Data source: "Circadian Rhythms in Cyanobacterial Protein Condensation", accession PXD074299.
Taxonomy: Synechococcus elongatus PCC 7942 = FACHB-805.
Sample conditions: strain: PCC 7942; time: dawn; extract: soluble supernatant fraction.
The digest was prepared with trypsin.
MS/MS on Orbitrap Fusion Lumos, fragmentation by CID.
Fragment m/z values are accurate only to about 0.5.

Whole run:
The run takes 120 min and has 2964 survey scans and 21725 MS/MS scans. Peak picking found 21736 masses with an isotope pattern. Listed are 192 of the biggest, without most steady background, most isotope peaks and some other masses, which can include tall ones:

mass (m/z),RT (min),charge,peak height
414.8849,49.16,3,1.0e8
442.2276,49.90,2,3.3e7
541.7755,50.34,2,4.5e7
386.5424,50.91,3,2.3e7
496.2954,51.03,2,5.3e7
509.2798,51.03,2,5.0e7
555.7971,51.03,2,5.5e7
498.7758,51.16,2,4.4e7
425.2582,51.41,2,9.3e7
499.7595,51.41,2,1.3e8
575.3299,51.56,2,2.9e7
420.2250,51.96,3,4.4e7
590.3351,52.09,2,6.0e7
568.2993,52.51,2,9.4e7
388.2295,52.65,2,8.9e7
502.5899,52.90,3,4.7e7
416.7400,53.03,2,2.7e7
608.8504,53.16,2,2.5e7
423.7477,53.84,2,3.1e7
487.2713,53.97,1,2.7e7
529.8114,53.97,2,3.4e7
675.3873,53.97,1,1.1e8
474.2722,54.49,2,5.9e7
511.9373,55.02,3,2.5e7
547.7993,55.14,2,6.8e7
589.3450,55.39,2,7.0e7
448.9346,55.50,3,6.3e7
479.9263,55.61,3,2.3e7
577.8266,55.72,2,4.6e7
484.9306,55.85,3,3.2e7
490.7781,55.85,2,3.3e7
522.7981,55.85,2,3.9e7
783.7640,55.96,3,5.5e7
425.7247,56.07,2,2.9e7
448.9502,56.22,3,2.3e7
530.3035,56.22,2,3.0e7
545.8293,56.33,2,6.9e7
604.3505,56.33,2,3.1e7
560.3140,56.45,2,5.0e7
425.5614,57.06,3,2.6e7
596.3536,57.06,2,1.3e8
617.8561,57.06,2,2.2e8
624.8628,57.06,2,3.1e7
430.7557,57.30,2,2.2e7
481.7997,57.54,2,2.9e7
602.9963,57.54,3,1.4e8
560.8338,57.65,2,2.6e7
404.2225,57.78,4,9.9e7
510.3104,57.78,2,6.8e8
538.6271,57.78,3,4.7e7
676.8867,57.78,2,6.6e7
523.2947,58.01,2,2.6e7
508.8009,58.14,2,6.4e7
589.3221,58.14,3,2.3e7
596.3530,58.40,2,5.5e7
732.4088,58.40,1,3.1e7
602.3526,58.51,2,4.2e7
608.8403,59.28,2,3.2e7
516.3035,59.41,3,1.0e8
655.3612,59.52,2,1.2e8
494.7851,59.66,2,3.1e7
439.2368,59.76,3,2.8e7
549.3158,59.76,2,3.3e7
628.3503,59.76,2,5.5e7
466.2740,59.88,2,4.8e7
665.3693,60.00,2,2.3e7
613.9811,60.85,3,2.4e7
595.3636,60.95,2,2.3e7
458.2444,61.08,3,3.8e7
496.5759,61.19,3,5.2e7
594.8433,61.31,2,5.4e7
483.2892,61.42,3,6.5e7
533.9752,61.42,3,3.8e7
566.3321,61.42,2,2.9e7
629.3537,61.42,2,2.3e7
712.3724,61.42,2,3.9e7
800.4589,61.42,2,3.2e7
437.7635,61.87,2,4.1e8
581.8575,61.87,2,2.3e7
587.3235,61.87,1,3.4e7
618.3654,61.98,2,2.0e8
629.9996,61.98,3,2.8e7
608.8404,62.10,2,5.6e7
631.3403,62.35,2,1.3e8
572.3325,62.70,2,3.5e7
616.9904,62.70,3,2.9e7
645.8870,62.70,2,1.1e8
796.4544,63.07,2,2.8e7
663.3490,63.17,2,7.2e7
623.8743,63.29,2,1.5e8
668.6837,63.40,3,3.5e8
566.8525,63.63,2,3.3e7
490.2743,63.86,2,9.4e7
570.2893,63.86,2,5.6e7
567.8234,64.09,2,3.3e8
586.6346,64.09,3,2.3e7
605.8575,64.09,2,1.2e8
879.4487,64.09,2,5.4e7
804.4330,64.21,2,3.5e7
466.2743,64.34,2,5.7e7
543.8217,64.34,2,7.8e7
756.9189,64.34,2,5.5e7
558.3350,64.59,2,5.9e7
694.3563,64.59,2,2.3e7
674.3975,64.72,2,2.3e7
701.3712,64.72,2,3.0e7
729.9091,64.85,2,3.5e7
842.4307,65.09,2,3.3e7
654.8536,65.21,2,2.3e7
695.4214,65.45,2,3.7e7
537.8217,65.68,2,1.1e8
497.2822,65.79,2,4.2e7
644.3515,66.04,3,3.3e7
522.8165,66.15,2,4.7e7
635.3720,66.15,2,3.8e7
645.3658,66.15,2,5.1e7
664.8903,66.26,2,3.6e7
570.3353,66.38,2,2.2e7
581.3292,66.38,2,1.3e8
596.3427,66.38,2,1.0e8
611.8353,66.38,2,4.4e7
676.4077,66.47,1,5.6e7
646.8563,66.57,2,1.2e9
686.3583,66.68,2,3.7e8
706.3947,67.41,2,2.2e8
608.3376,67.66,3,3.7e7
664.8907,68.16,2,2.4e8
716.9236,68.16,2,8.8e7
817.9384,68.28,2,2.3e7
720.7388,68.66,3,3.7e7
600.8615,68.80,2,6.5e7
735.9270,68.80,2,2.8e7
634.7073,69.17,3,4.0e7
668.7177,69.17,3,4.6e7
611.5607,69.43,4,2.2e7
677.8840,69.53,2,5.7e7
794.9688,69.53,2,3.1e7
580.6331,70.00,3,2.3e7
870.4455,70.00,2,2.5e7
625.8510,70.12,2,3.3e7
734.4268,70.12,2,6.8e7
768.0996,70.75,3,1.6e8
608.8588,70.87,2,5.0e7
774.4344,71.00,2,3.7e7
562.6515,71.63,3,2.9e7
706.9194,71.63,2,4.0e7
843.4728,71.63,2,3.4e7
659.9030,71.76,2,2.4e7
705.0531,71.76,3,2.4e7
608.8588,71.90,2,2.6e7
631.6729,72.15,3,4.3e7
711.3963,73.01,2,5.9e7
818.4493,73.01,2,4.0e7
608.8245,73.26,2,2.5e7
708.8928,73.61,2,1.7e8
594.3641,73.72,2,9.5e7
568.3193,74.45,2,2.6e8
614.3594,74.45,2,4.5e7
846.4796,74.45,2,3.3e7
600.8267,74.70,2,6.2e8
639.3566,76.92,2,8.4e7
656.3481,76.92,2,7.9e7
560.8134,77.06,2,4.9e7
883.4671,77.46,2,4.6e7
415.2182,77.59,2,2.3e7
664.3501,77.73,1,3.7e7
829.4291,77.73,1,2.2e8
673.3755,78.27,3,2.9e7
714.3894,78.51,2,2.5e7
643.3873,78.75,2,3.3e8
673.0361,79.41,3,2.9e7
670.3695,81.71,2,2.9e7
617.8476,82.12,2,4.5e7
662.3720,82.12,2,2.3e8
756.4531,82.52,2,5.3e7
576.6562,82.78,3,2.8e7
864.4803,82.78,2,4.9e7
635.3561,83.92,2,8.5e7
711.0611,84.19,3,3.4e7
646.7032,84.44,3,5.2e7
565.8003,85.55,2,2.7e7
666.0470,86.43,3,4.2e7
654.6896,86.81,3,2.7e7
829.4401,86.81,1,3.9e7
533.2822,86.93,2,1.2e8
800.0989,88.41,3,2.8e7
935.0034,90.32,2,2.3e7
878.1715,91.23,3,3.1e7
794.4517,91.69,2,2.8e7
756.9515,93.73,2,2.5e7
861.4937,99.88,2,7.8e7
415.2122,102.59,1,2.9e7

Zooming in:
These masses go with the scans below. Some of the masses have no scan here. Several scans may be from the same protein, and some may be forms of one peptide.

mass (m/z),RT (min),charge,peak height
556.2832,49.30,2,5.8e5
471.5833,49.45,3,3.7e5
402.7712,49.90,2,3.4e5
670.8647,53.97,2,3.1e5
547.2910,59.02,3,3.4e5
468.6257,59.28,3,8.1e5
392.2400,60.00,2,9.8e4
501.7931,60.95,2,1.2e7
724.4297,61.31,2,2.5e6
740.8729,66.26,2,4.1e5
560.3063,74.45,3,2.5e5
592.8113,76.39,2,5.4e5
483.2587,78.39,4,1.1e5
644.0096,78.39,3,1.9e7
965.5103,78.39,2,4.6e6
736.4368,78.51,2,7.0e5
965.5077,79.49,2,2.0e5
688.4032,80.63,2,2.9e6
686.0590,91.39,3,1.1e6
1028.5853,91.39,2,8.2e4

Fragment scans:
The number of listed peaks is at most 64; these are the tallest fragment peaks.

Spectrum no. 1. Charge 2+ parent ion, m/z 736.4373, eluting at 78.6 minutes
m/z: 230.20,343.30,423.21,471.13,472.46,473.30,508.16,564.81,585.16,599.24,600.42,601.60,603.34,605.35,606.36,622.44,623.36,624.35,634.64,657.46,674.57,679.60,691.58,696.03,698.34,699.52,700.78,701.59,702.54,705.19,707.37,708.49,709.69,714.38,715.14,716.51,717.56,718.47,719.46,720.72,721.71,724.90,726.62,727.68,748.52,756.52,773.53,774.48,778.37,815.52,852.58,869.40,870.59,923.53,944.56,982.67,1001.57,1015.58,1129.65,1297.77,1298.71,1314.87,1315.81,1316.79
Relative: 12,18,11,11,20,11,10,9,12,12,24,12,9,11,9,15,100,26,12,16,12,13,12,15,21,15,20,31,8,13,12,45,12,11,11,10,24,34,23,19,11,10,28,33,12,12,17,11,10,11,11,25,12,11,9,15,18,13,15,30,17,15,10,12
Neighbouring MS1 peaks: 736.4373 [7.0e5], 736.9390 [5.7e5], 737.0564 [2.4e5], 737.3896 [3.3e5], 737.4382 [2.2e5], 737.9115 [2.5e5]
Match: [+229.1629]-LQGEVILSLDR
Assignment confidence: firm, 99%
Annotation:
b1 343.30
y5 603.34
b4 657.46
y6 716.51
precursor-H2O++ 727.68
b5 756.52
y7 815.52
b6-NH3 852.58
y8 944.56
b7 982.67
y9 1001.57
y10 1129.65
b10 1297.77
b10 13C 1298.71

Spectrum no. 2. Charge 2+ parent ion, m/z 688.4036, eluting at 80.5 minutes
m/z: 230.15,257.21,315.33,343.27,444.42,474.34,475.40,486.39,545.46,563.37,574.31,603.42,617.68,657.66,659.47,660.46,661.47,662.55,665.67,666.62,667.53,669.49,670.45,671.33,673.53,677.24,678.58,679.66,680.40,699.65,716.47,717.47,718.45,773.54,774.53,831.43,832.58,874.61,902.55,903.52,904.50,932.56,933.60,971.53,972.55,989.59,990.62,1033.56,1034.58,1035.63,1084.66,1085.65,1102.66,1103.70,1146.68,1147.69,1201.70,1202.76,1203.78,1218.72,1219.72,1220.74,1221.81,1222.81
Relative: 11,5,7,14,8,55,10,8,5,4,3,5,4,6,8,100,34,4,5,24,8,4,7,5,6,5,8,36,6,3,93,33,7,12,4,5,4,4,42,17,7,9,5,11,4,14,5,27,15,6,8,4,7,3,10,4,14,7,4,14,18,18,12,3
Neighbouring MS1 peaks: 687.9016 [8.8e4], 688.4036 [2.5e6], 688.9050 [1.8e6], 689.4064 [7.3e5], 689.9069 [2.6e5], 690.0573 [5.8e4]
Match: [+229.1629]-LTTDLESIVR
Assignment confidence: firm, 99%
Annotation:
y2-NH3 257.21
a1 315.33
b1 343.27
b2 444.42
y4 474.34
y4 13C 475.40
b3 545.46
y5 603.42
b4 660.46
b4 13C 661.47
precursor-H2O++ 679.66
y6 716.47
y6 13C 717.47
b5 773.54
b5 13C 774.53
y7 831.43
a6 874.61
b6 902.55
b6 13C 903.52
y8 932.56
y8 13C 933.60
b7-H2O 971.53
b7-H2O 13C 972.55
b7 989.59
b7 13C 990.62
y9 1033.56
y9 13C 1034.58
b8-H2O 1084.66
b8-H2O 13C 1085.65
b8 1102.66
b8 13C 1103.70
b9 1201.70
b9 13C 1202.76

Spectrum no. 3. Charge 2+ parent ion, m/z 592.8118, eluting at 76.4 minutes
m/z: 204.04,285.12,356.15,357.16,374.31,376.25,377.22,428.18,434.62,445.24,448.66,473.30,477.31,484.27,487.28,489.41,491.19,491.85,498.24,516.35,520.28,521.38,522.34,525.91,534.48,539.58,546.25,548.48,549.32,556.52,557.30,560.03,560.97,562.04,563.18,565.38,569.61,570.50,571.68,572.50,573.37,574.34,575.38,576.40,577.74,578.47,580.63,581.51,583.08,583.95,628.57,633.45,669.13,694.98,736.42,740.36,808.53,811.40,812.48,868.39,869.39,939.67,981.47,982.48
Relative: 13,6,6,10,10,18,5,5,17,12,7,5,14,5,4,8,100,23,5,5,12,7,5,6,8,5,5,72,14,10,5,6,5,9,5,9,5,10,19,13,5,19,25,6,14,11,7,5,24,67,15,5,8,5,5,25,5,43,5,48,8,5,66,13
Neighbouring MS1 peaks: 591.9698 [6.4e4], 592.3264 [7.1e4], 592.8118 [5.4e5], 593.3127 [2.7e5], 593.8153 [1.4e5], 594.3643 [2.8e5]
Match: [+229.1629]-YEFAAGLNA
Assignment confidence: firm, 99%
Annotation:
y2 204.04
y4-H2O 356.15
y4-NH3 357.16
y4 374.31
y5-NH3 428.18
y5 445.24
y6-H2O 498.24
y6 516.35
precursor-H2O++ 583.95
b4 740.36
b5 811.40
b5 13C 812.48
b6 868.39
b6 13C 869.39
b7 981.47
b7 13C 982.48

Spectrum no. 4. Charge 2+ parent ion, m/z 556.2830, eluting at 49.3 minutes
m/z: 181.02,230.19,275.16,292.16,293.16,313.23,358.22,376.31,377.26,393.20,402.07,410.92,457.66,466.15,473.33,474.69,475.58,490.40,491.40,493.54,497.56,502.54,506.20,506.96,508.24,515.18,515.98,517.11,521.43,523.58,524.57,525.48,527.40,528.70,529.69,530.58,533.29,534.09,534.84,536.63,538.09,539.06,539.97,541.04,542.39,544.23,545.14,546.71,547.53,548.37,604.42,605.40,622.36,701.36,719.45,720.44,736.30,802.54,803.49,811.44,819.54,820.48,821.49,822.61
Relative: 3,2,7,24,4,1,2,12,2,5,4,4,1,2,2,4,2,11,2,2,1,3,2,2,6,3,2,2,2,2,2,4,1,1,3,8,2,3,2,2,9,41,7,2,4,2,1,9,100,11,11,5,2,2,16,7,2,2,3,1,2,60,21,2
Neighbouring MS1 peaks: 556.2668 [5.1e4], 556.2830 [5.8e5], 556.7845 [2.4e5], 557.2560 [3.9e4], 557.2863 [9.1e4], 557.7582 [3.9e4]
Match: YQTDNNK[+229.1629]
Assignment confidence: firm, 99%
Annotation:
b2-NH3 275.16
b2 292.16
y1 376.31
y1 13C 377.26
b3 393.20
y5++ 410.92
y2 490.40
y2 13C 491.40
b4 508.24
precursor-H2O++ 547.53
y3 604.42
b5 622.36
y4 719.45
y4 13C 720.44
y5-H2O 802.54
y5-NH3 803.49
y5 820.48
y5 13C 821.49

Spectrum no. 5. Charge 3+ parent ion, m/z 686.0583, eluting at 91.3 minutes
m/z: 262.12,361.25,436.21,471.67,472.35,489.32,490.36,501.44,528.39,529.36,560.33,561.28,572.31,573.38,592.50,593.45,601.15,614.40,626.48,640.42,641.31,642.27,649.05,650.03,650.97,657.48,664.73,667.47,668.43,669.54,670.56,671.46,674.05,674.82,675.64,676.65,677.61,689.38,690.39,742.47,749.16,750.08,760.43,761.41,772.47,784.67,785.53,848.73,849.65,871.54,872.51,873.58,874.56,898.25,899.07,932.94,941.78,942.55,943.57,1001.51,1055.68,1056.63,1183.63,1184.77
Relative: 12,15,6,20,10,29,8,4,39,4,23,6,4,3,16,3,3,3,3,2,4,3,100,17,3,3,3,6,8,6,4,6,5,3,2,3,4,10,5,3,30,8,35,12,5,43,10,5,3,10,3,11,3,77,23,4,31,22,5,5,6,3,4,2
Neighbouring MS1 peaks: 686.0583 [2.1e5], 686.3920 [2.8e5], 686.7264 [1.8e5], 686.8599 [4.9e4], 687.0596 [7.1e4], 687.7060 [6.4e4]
Match: [+229.1629]-GVDLSAVALQLAEAQVSR
Assignment confidence: firm, 99%
Annotation:
y2 262.12
y3 361.25
y4 489.32
y4 13C 490.36
b9++ 528.39
y5 560.33
y5 13C 561.28
b10++ 592.50
b4 614.40
b11++ 649.05
y6-H2O 671.46
y6 689.38
y6 13C 690.39
y7-H2O 742.47
b13++ 749.16
y7 760.43
y7 13C 761.41
b6 772.47
b14++ 784.67
b7 871.54
b7 13C 872.51
y8 873.58
y8 13C 874.56
b16++ 898.25
b17++ 941.78
y9 1001.51
b9 1055.68
b9 13C 1056.63
b10 1183.63
b10 13C 1184.77

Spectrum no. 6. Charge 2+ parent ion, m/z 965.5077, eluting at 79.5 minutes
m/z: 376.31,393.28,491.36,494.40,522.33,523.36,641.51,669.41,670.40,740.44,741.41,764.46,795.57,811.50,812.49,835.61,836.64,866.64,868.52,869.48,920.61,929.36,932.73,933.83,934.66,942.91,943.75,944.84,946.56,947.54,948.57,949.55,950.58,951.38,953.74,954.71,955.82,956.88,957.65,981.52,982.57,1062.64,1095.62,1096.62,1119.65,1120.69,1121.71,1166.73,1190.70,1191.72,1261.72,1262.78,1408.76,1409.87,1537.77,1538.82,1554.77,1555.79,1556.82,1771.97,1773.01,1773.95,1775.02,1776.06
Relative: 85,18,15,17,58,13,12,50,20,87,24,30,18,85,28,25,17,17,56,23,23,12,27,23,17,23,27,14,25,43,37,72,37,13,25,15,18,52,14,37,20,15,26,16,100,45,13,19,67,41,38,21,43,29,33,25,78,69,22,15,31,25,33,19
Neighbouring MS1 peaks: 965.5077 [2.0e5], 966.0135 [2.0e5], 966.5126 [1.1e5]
Compared with scan 3, this peptide measures about 745.39 Da heavier. Recurring here: that scan's b4, b5, b6 and b7. Moved by the same mass: scan 3's y2 to 949.55 (y6 here), y4 to 1119.65 (y8 here), y5 to 1190.70 (y9 here), y6 to 1261.72 (y10 here).
Match: [+229.1629]-YEFAAGLNAC[+57.0215]LDK[+229.1629]
Assignment confidence: firm, 99%
Annotation:
y1 376.31
b1 393.28
y2 491.36
a2 494.40
b2 522.33
b2 13C 523.36
a3 641.51
b3 669.41
b3 13C 670.40
b4 740.44
b4 13C 741.41
y4 764.46
b5 811.50
b5 13C 812.49
y5 835.61
y5 13C 836.64
b6 868.52
b6 13C 869.48
y6 949.55
y6 13C 950.58
precursor-H2O++ 956.88
b7 981.52
b7 13C 982.57
y7 1062.64
b8 1095.62
b8 13C 1096.62
y8 1119.65
y8 13C 1120.69
b9 1166.73
y9 1190.70
y9 13C 1191.72
y10 1261.72
y10 13C 1262.78
y11 1408.76
y11 13C 1409.87
y12 1537.77
y12 13C 1538.82
b12 1554.77
b12 13C 1555.79

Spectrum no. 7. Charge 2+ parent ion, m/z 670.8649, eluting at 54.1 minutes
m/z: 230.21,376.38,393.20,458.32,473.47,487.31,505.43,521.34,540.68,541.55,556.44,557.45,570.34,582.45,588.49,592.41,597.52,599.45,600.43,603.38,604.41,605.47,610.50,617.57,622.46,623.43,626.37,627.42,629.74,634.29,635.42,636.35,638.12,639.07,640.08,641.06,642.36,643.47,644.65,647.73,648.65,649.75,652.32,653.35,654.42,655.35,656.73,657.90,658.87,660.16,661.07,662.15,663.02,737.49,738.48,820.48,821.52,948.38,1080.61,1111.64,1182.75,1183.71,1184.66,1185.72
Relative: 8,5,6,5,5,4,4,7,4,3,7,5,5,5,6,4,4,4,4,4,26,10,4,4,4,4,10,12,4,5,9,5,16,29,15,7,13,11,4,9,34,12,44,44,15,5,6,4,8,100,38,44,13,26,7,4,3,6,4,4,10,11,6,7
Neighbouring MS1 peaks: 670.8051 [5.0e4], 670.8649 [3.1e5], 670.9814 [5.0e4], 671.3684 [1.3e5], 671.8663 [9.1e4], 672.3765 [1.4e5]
Relative to scan 4, the neutral mass is about 229.16 Da heavier. Recurring here: scan 4's y1, y3 and y5. Moved by the same mass: that scan's b2 to 521.34, b3 to 622.46, b4 to 737.49.
Match: [+229.1629]-YQTDNNK[+229.1629]
Assignment confidence: good, 90%
Annotation:
y1 376.38
b1 393.20
b2 521.34
y3 604.41
y3 13C 605.47
b3 622.46
precursor-H2O++ 662.15
b4 737.49
b4 13C 738.48
y5 820.48

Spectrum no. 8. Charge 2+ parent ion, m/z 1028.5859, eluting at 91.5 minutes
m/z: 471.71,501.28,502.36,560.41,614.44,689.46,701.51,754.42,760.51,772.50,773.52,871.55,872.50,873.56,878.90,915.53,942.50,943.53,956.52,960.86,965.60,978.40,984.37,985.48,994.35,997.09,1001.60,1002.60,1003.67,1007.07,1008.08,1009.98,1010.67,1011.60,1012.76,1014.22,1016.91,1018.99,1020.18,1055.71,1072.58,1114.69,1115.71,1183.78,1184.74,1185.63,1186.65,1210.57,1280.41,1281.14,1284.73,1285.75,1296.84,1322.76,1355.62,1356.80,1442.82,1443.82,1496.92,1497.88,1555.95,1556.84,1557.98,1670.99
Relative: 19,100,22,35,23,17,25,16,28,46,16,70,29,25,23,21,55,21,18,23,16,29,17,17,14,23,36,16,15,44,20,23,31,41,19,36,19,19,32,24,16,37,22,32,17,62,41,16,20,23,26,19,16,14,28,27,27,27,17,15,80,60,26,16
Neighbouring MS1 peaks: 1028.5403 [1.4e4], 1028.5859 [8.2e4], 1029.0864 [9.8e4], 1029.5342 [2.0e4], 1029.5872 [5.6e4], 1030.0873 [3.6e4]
Same neutral mass as scan 5, in a different charge state and at about the same time. Shared peaks include scan 5's b7, b9, b10, y5, y6, y7, y8 and y9.
Match: [+229.1629]-GVDLSAVALQLAEAQVSR
Assignment confidence: firm, 99%
Annotation:
b3 or y9++ 501.28
y5 560.41
b4 614.44
y6 689.46
b5 701.51
b6-H2O 754.42
y7 760.51
b6 772.50
b6 13C 773.52
b7 871.55
b7 13C 872.50
y8 873.56
b8 942.50
b8 13C 943.53
y9 1001.60
y9 13C 1002.60
b9 1055.71
y10 1114.69
y10 13C 1115.71
b10 1183.78
b10 13C 1184.74
y11 1185.63
y11 13C 1186.65
y12 1284.73
y12 13C 1285.75
b11 1296.84
y14 1442.82
y14 13C 1443.82
b13 1496.92
b13 13C 1497.88
y15 1555.95
y15 13C 1556.84
y16 1670.99

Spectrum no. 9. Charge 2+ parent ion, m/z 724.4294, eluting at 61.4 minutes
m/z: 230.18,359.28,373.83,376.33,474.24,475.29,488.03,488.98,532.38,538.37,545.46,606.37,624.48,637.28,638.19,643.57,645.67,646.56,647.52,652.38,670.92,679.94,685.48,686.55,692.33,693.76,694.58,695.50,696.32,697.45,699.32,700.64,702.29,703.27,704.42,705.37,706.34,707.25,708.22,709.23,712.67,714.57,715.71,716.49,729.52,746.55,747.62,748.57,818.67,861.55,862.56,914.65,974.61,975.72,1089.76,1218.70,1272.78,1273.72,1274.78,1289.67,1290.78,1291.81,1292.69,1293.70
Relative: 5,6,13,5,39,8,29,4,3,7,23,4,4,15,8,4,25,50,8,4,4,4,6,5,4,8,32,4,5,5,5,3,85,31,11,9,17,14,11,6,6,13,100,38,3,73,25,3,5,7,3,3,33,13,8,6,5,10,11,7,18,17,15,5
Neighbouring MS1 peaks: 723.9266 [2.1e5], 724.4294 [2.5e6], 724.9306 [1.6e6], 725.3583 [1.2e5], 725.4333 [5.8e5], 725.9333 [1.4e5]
Match: [+229.1629]-EDLDTLK[+229.1629]R
Assignment confidence: firm, 99%
Annotation:
b1 359.28
y4++ 373.83
b2 474.24
b2 13C 475.29
y6++ 488.03
y2 532.38
y7++ 545.46
b7++ 637.28
b4 702.29
b4 13C 703.27
precursor-H2O++ 715.71
y4-NH3 729.52
y4 746.55
y4 13C 747.62
y5 861.55
y5 13C 862.56
y6 974.61
y6 13C 975.72
y7 1089.76
b7 1273.72

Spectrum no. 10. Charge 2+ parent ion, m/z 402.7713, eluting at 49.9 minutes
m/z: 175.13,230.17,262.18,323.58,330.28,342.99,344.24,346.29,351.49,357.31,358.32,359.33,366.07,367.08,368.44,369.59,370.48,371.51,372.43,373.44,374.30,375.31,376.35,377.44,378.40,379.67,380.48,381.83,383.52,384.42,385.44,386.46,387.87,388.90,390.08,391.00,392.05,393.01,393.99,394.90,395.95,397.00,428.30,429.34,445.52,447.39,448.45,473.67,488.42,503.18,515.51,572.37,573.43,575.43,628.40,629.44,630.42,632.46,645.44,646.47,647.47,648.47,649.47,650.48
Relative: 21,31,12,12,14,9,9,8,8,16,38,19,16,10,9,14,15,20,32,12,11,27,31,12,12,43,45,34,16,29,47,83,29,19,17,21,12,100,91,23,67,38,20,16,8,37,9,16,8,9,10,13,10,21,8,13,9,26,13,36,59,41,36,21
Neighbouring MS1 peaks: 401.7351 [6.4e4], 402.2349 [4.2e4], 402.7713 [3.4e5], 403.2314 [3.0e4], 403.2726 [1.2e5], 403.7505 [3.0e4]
Match: unknown

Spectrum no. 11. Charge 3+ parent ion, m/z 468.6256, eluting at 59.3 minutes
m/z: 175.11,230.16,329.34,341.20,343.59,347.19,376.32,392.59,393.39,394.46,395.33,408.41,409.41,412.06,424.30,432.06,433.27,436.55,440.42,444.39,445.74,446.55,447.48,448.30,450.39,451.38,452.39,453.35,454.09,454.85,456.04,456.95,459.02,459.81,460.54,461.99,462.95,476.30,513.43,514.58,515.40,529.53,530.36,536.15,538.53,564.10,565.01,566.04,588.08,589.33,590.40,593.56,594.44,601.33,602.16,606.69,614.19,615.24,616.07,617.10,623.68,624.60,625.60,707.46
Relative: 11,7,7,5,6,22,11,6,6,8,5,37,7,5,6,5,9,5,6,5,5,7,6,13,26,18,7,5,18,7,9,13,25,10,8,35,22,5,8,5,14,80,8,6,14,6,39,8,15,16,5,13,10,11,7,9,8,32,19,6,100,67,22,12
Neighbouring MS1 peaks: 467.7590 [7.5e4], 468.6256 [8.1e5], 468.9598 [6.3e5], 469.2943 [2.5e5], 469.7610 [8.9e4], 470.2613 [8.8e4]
Match: [+229.1629]-VK[+229.1629]ELEATR
Assignment confidence: firm, 99%
Annotation:
y1 175.11
y3 347.19
b3++ 408.41
b4-H2O++ 456.04
y4 476.30
b5++ 529.53
y7++ 538.53
b6++ 565.01
y5 589.33
y5 13C 590.40
b7++ 615.24

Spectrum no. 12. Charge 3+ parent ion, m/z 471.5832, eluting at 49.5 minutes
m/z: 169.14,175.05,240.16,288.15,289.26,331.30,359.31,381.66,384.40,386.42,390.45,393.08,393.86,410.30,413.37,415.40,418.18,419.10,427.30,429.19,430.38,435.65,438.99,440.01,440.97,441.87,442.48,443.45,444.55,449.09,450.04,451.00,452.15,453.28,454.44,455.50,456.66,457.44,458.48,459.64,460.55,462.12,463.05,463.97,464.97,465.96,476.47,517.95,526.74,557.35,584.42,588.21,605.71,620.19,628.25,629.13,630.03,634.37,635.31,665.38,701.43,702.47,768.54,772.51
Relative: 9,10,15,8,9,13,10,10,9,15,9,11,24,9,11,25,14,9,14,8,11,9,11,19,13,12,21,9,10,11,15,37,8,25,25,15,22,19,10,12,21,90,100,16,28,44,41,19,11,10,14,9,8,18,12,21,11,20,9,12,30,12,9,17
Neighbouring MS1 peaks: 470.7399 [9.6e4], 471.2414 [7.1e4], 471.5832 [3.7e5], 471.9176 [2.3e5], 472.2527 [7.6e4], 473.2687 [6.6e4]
Match: [+229.1629]-RQHQGDTWR
Assignment confidence: firm, 99%
Annotation:
y1 175.05
y4++ 289.26
b1 386.42
b4++ 390.45
y3 462.12
precursor-H2O+++ 465.96
b6++ 476.47
b8++ 620.19
y5 634.37
y5 13C 635.31

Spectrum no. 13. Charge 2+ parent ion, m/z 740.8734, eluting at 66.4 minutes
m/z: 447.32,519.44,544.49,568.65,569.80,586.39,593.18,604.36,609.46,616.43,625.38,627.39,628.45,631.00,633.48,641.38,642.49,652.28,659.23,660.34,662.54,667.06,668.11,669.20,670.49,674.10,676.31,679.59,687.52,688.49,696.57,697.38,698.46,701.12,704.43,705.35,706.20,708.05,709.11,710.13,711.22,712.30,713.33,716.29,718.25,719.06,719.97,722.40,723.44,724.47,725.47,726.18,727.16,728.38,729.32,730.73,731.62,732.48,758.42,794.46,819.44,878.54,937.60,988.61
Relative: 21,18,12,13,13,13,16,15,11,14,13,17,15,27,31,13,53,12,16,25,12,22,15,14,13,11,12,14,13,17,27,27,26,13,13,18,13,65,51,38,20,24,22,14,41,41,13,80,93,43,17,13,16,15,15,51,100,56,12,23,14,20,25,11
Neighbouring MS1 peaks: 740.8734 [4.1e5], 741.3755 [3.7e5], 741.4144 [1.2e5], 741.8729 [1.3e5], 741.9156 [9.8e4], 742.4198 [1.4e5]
Match: unknown

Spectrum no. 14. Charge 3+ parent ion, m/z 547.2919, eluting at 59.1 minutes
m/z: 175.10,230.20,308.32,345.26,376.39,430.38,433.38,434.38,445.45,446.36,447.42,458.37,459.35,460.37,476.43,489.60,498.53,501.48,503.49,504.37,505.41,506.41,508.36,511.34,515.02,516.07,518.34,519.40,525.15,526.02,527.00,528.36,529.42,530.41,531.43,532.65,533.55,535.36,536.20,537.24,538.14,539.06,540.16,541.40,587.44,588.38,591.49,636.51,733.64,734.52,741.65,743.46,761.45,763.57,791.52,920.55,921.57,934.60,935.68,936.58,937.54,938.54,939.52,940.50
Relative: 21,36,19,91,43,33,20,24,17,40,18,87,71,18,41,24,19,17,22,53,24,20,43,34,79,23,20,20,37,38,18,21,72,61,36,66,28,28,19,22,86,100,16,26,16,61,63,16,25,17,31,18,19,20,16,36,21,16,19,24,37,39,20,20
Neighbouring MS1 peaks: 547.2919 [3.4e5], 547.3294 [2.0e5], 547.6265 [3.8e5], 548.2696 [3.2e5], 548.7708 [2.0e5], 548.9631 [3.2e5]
Match: [+229.1629]-NDRYVTDLGTTR
Assignment confidence: good, 95%
Annotation:
y1 175.10
b3++ 308.32
y4 434.38
precursor-H2O+++ 541.40
a3 587.44
y10++ 591.49
b11++ 733.64
b4-NH3 761.45
y7 763.57

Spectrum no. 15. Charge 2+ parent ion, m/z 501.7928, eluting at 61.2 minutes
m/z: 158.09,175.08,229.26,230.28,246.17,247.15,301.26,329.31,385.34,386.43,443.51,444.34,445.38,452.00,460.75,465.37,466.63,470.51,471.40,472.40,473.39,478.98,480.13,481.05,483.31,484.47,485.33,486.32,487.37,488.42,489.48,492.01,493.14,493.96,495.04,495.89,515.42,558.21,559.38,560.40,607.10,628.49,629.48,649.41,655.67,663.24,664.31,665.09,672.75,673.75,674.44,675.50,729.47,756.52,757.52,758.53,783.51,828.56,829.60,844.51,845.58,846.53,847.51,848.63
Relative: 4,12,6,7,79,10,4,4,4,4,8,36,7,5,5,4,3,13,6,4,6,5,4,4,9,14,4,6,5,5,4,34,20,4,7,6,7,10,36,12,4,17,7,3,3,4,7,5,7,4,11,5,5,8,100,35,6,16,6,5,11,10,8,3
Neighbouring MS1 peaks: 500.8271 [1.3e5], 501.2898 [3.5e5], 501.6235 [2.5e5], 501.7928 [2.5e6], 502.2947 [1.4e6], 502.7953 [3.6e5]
Match: [+229.1629]-VDALEAR
Assignment confidence: firm, 99%
Annotation:
y1 175.08
y2-NH3 229.26
y2 246.17
a1 301.26
b1 329.31
b2 444.34
b2 13C 445.38
y4 488.42
b3 515.42
y5 559.38
y5 13C 560.40
b4 628.49
b4 13C 629.48
y6 674.44
y6 13C 675.50
a5 729.47
b5 757.52
b5 13C 758.53
b6 828.56
b6 13C 829.60

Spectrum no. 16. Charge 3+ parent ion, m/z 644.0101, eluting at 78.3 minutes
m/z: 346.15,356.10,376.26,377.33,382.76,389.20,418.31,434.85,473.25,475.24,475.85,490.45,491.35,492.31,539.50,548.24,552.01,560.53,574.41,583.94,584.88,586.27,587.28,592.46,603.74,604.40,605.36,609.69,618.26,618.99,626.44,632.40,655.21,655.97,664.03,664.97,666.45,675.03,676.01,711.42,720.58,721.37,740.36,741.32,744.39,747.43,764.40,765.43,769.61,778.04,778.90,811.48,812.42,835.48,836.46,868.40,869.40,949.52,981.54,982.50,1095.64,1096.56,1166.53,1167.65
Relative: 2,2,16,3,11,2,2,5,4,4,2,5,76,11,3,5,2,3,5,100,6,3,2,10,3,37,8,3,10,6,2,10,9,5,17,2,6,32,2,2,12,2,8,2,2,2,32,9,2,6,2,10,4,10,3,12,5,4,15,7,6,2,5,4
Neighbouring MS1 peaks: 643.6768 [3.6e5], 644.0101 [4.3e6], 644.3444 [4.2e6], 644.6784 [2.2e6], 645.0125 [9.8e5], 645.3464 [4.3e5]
The same neutral mass as scan 6, in a different charge state. Recurring here: scan 6's b7, b8, b9, y1, y2, y4, y5 and y6.
Match: [+229.1629]-YEFAAGLNAC[+57.0215]LDK[+229.1629]
Assignment confidence: firm, 99%
Annotation:
y1 376.26
y1 13C 377.33
y4++ 382.76
y5++ 418.31
b6++ 434.85
y6++ 475.24
y2 491.35
y2 13C 492.31
y8++ 560.53
b9++ 583.94
y3 604.40
y3 13C 605.36
b10++ 664.03
b11++ 720.58
b4 740.36
b4 13C 741.32
y4 764.40
y4 13C 765.43
b12++ 778.04
b5 811.48
b5 13C 812.42
y5 835.48
y5 13C 836.46
b6 868.40
b6 13C 869.40
y6 949.52
b7 981.54
b7 13C 982.50
b8 1095.64
b8 13C 1096.56
b9 1166.53
b9 13C 1167.65

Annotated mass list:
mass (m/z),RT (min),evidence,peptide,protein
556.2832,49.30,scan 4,YQTDNNK[+229.1629],Probable porin (Q31N75)
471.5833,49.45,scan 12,[+229.1629]-RQHQGDTWR,Homoserine dehydrogenase (Q31LE9)
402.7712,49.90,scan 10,not assigned,-
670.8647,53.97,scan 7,[+229.1629]-YQTDNNK[+229.1629],Probable porin (Q31N75)
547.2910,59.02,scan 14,[+229.1629]-NDRYVTDLGTTR,a variant or close relative of Probable porin (Q31N75)
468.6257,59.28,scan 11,[+229.1629]-VK[+229.1629]ELEATR,Probable porin (Q31N75)
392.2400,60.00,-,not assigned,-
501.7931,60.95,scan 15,[+229.1629]-VDALEAR,a variant or close relative of Probable porin (Q31N75)
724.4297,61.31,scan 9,[+229.1629]-EDLDTLK[+229.1629]R,Probable porin (Q31N75)
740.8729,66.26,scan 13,not assigned,-
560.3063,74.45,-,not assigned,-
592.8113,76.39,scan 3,[+229.1629]-YEFAAGLNA,Probable porin (Q31N75)
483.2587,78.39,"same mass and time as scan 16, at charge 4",[+229.1629]-YEFAAGLNAC[+57.0215]LDK[+229.1629],Probable porin (Q31N75)
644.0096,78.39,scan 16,[+229.1629]-YEFAAGLNAC[+57.0215]LDK[+229.1629],Probable porin (Q31N75)
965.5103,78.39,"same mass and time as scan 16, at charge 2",[+229.1629]-YEFAAGLNAC[+57.0215]LDK[+229.1629],Probable porin (Q31N75)
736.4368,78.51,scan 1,[+229.1629]-LQGEVILSLDR,a variant or close relative of Probable porin (Q31N75)
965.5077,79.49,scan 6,[+229.1629]-YEFAAGLNAC[+57.0215]LDK[+229.1629],Probable porin (Q31N75)
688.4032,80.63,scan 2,[+229.1629]-LTTDLESIVR,Homoserine dehydrogenase (Q31LE9)
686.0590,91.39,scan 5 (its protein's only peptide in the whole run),[+229.1629]-GVDLSAVALQLAEAQVSR,Methyltransferase domain-containing protein (Q31RX4) (rests on one peptide)
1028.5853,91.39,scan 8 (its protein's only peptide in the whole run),[+229.1629]-GVDLSAVALQLAEAQVSR,Methyltransferase domain-containing protein (Q31RX4) (rests on one peptide)

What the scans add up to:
- Scans 1, 3, 4, 6, 7, 9, 11, 14, 15 and 16: 8 peptides of Probable porin (Synpcc7942_1464, Q31N75) or of its close relatives.
- Scans 2 and 12: 2 peptides of Homoserine dehydrogenase (Synpcc7942_2090, Q31LE9). These scans cover residues 70-79 and 264-272 of its 445 residues.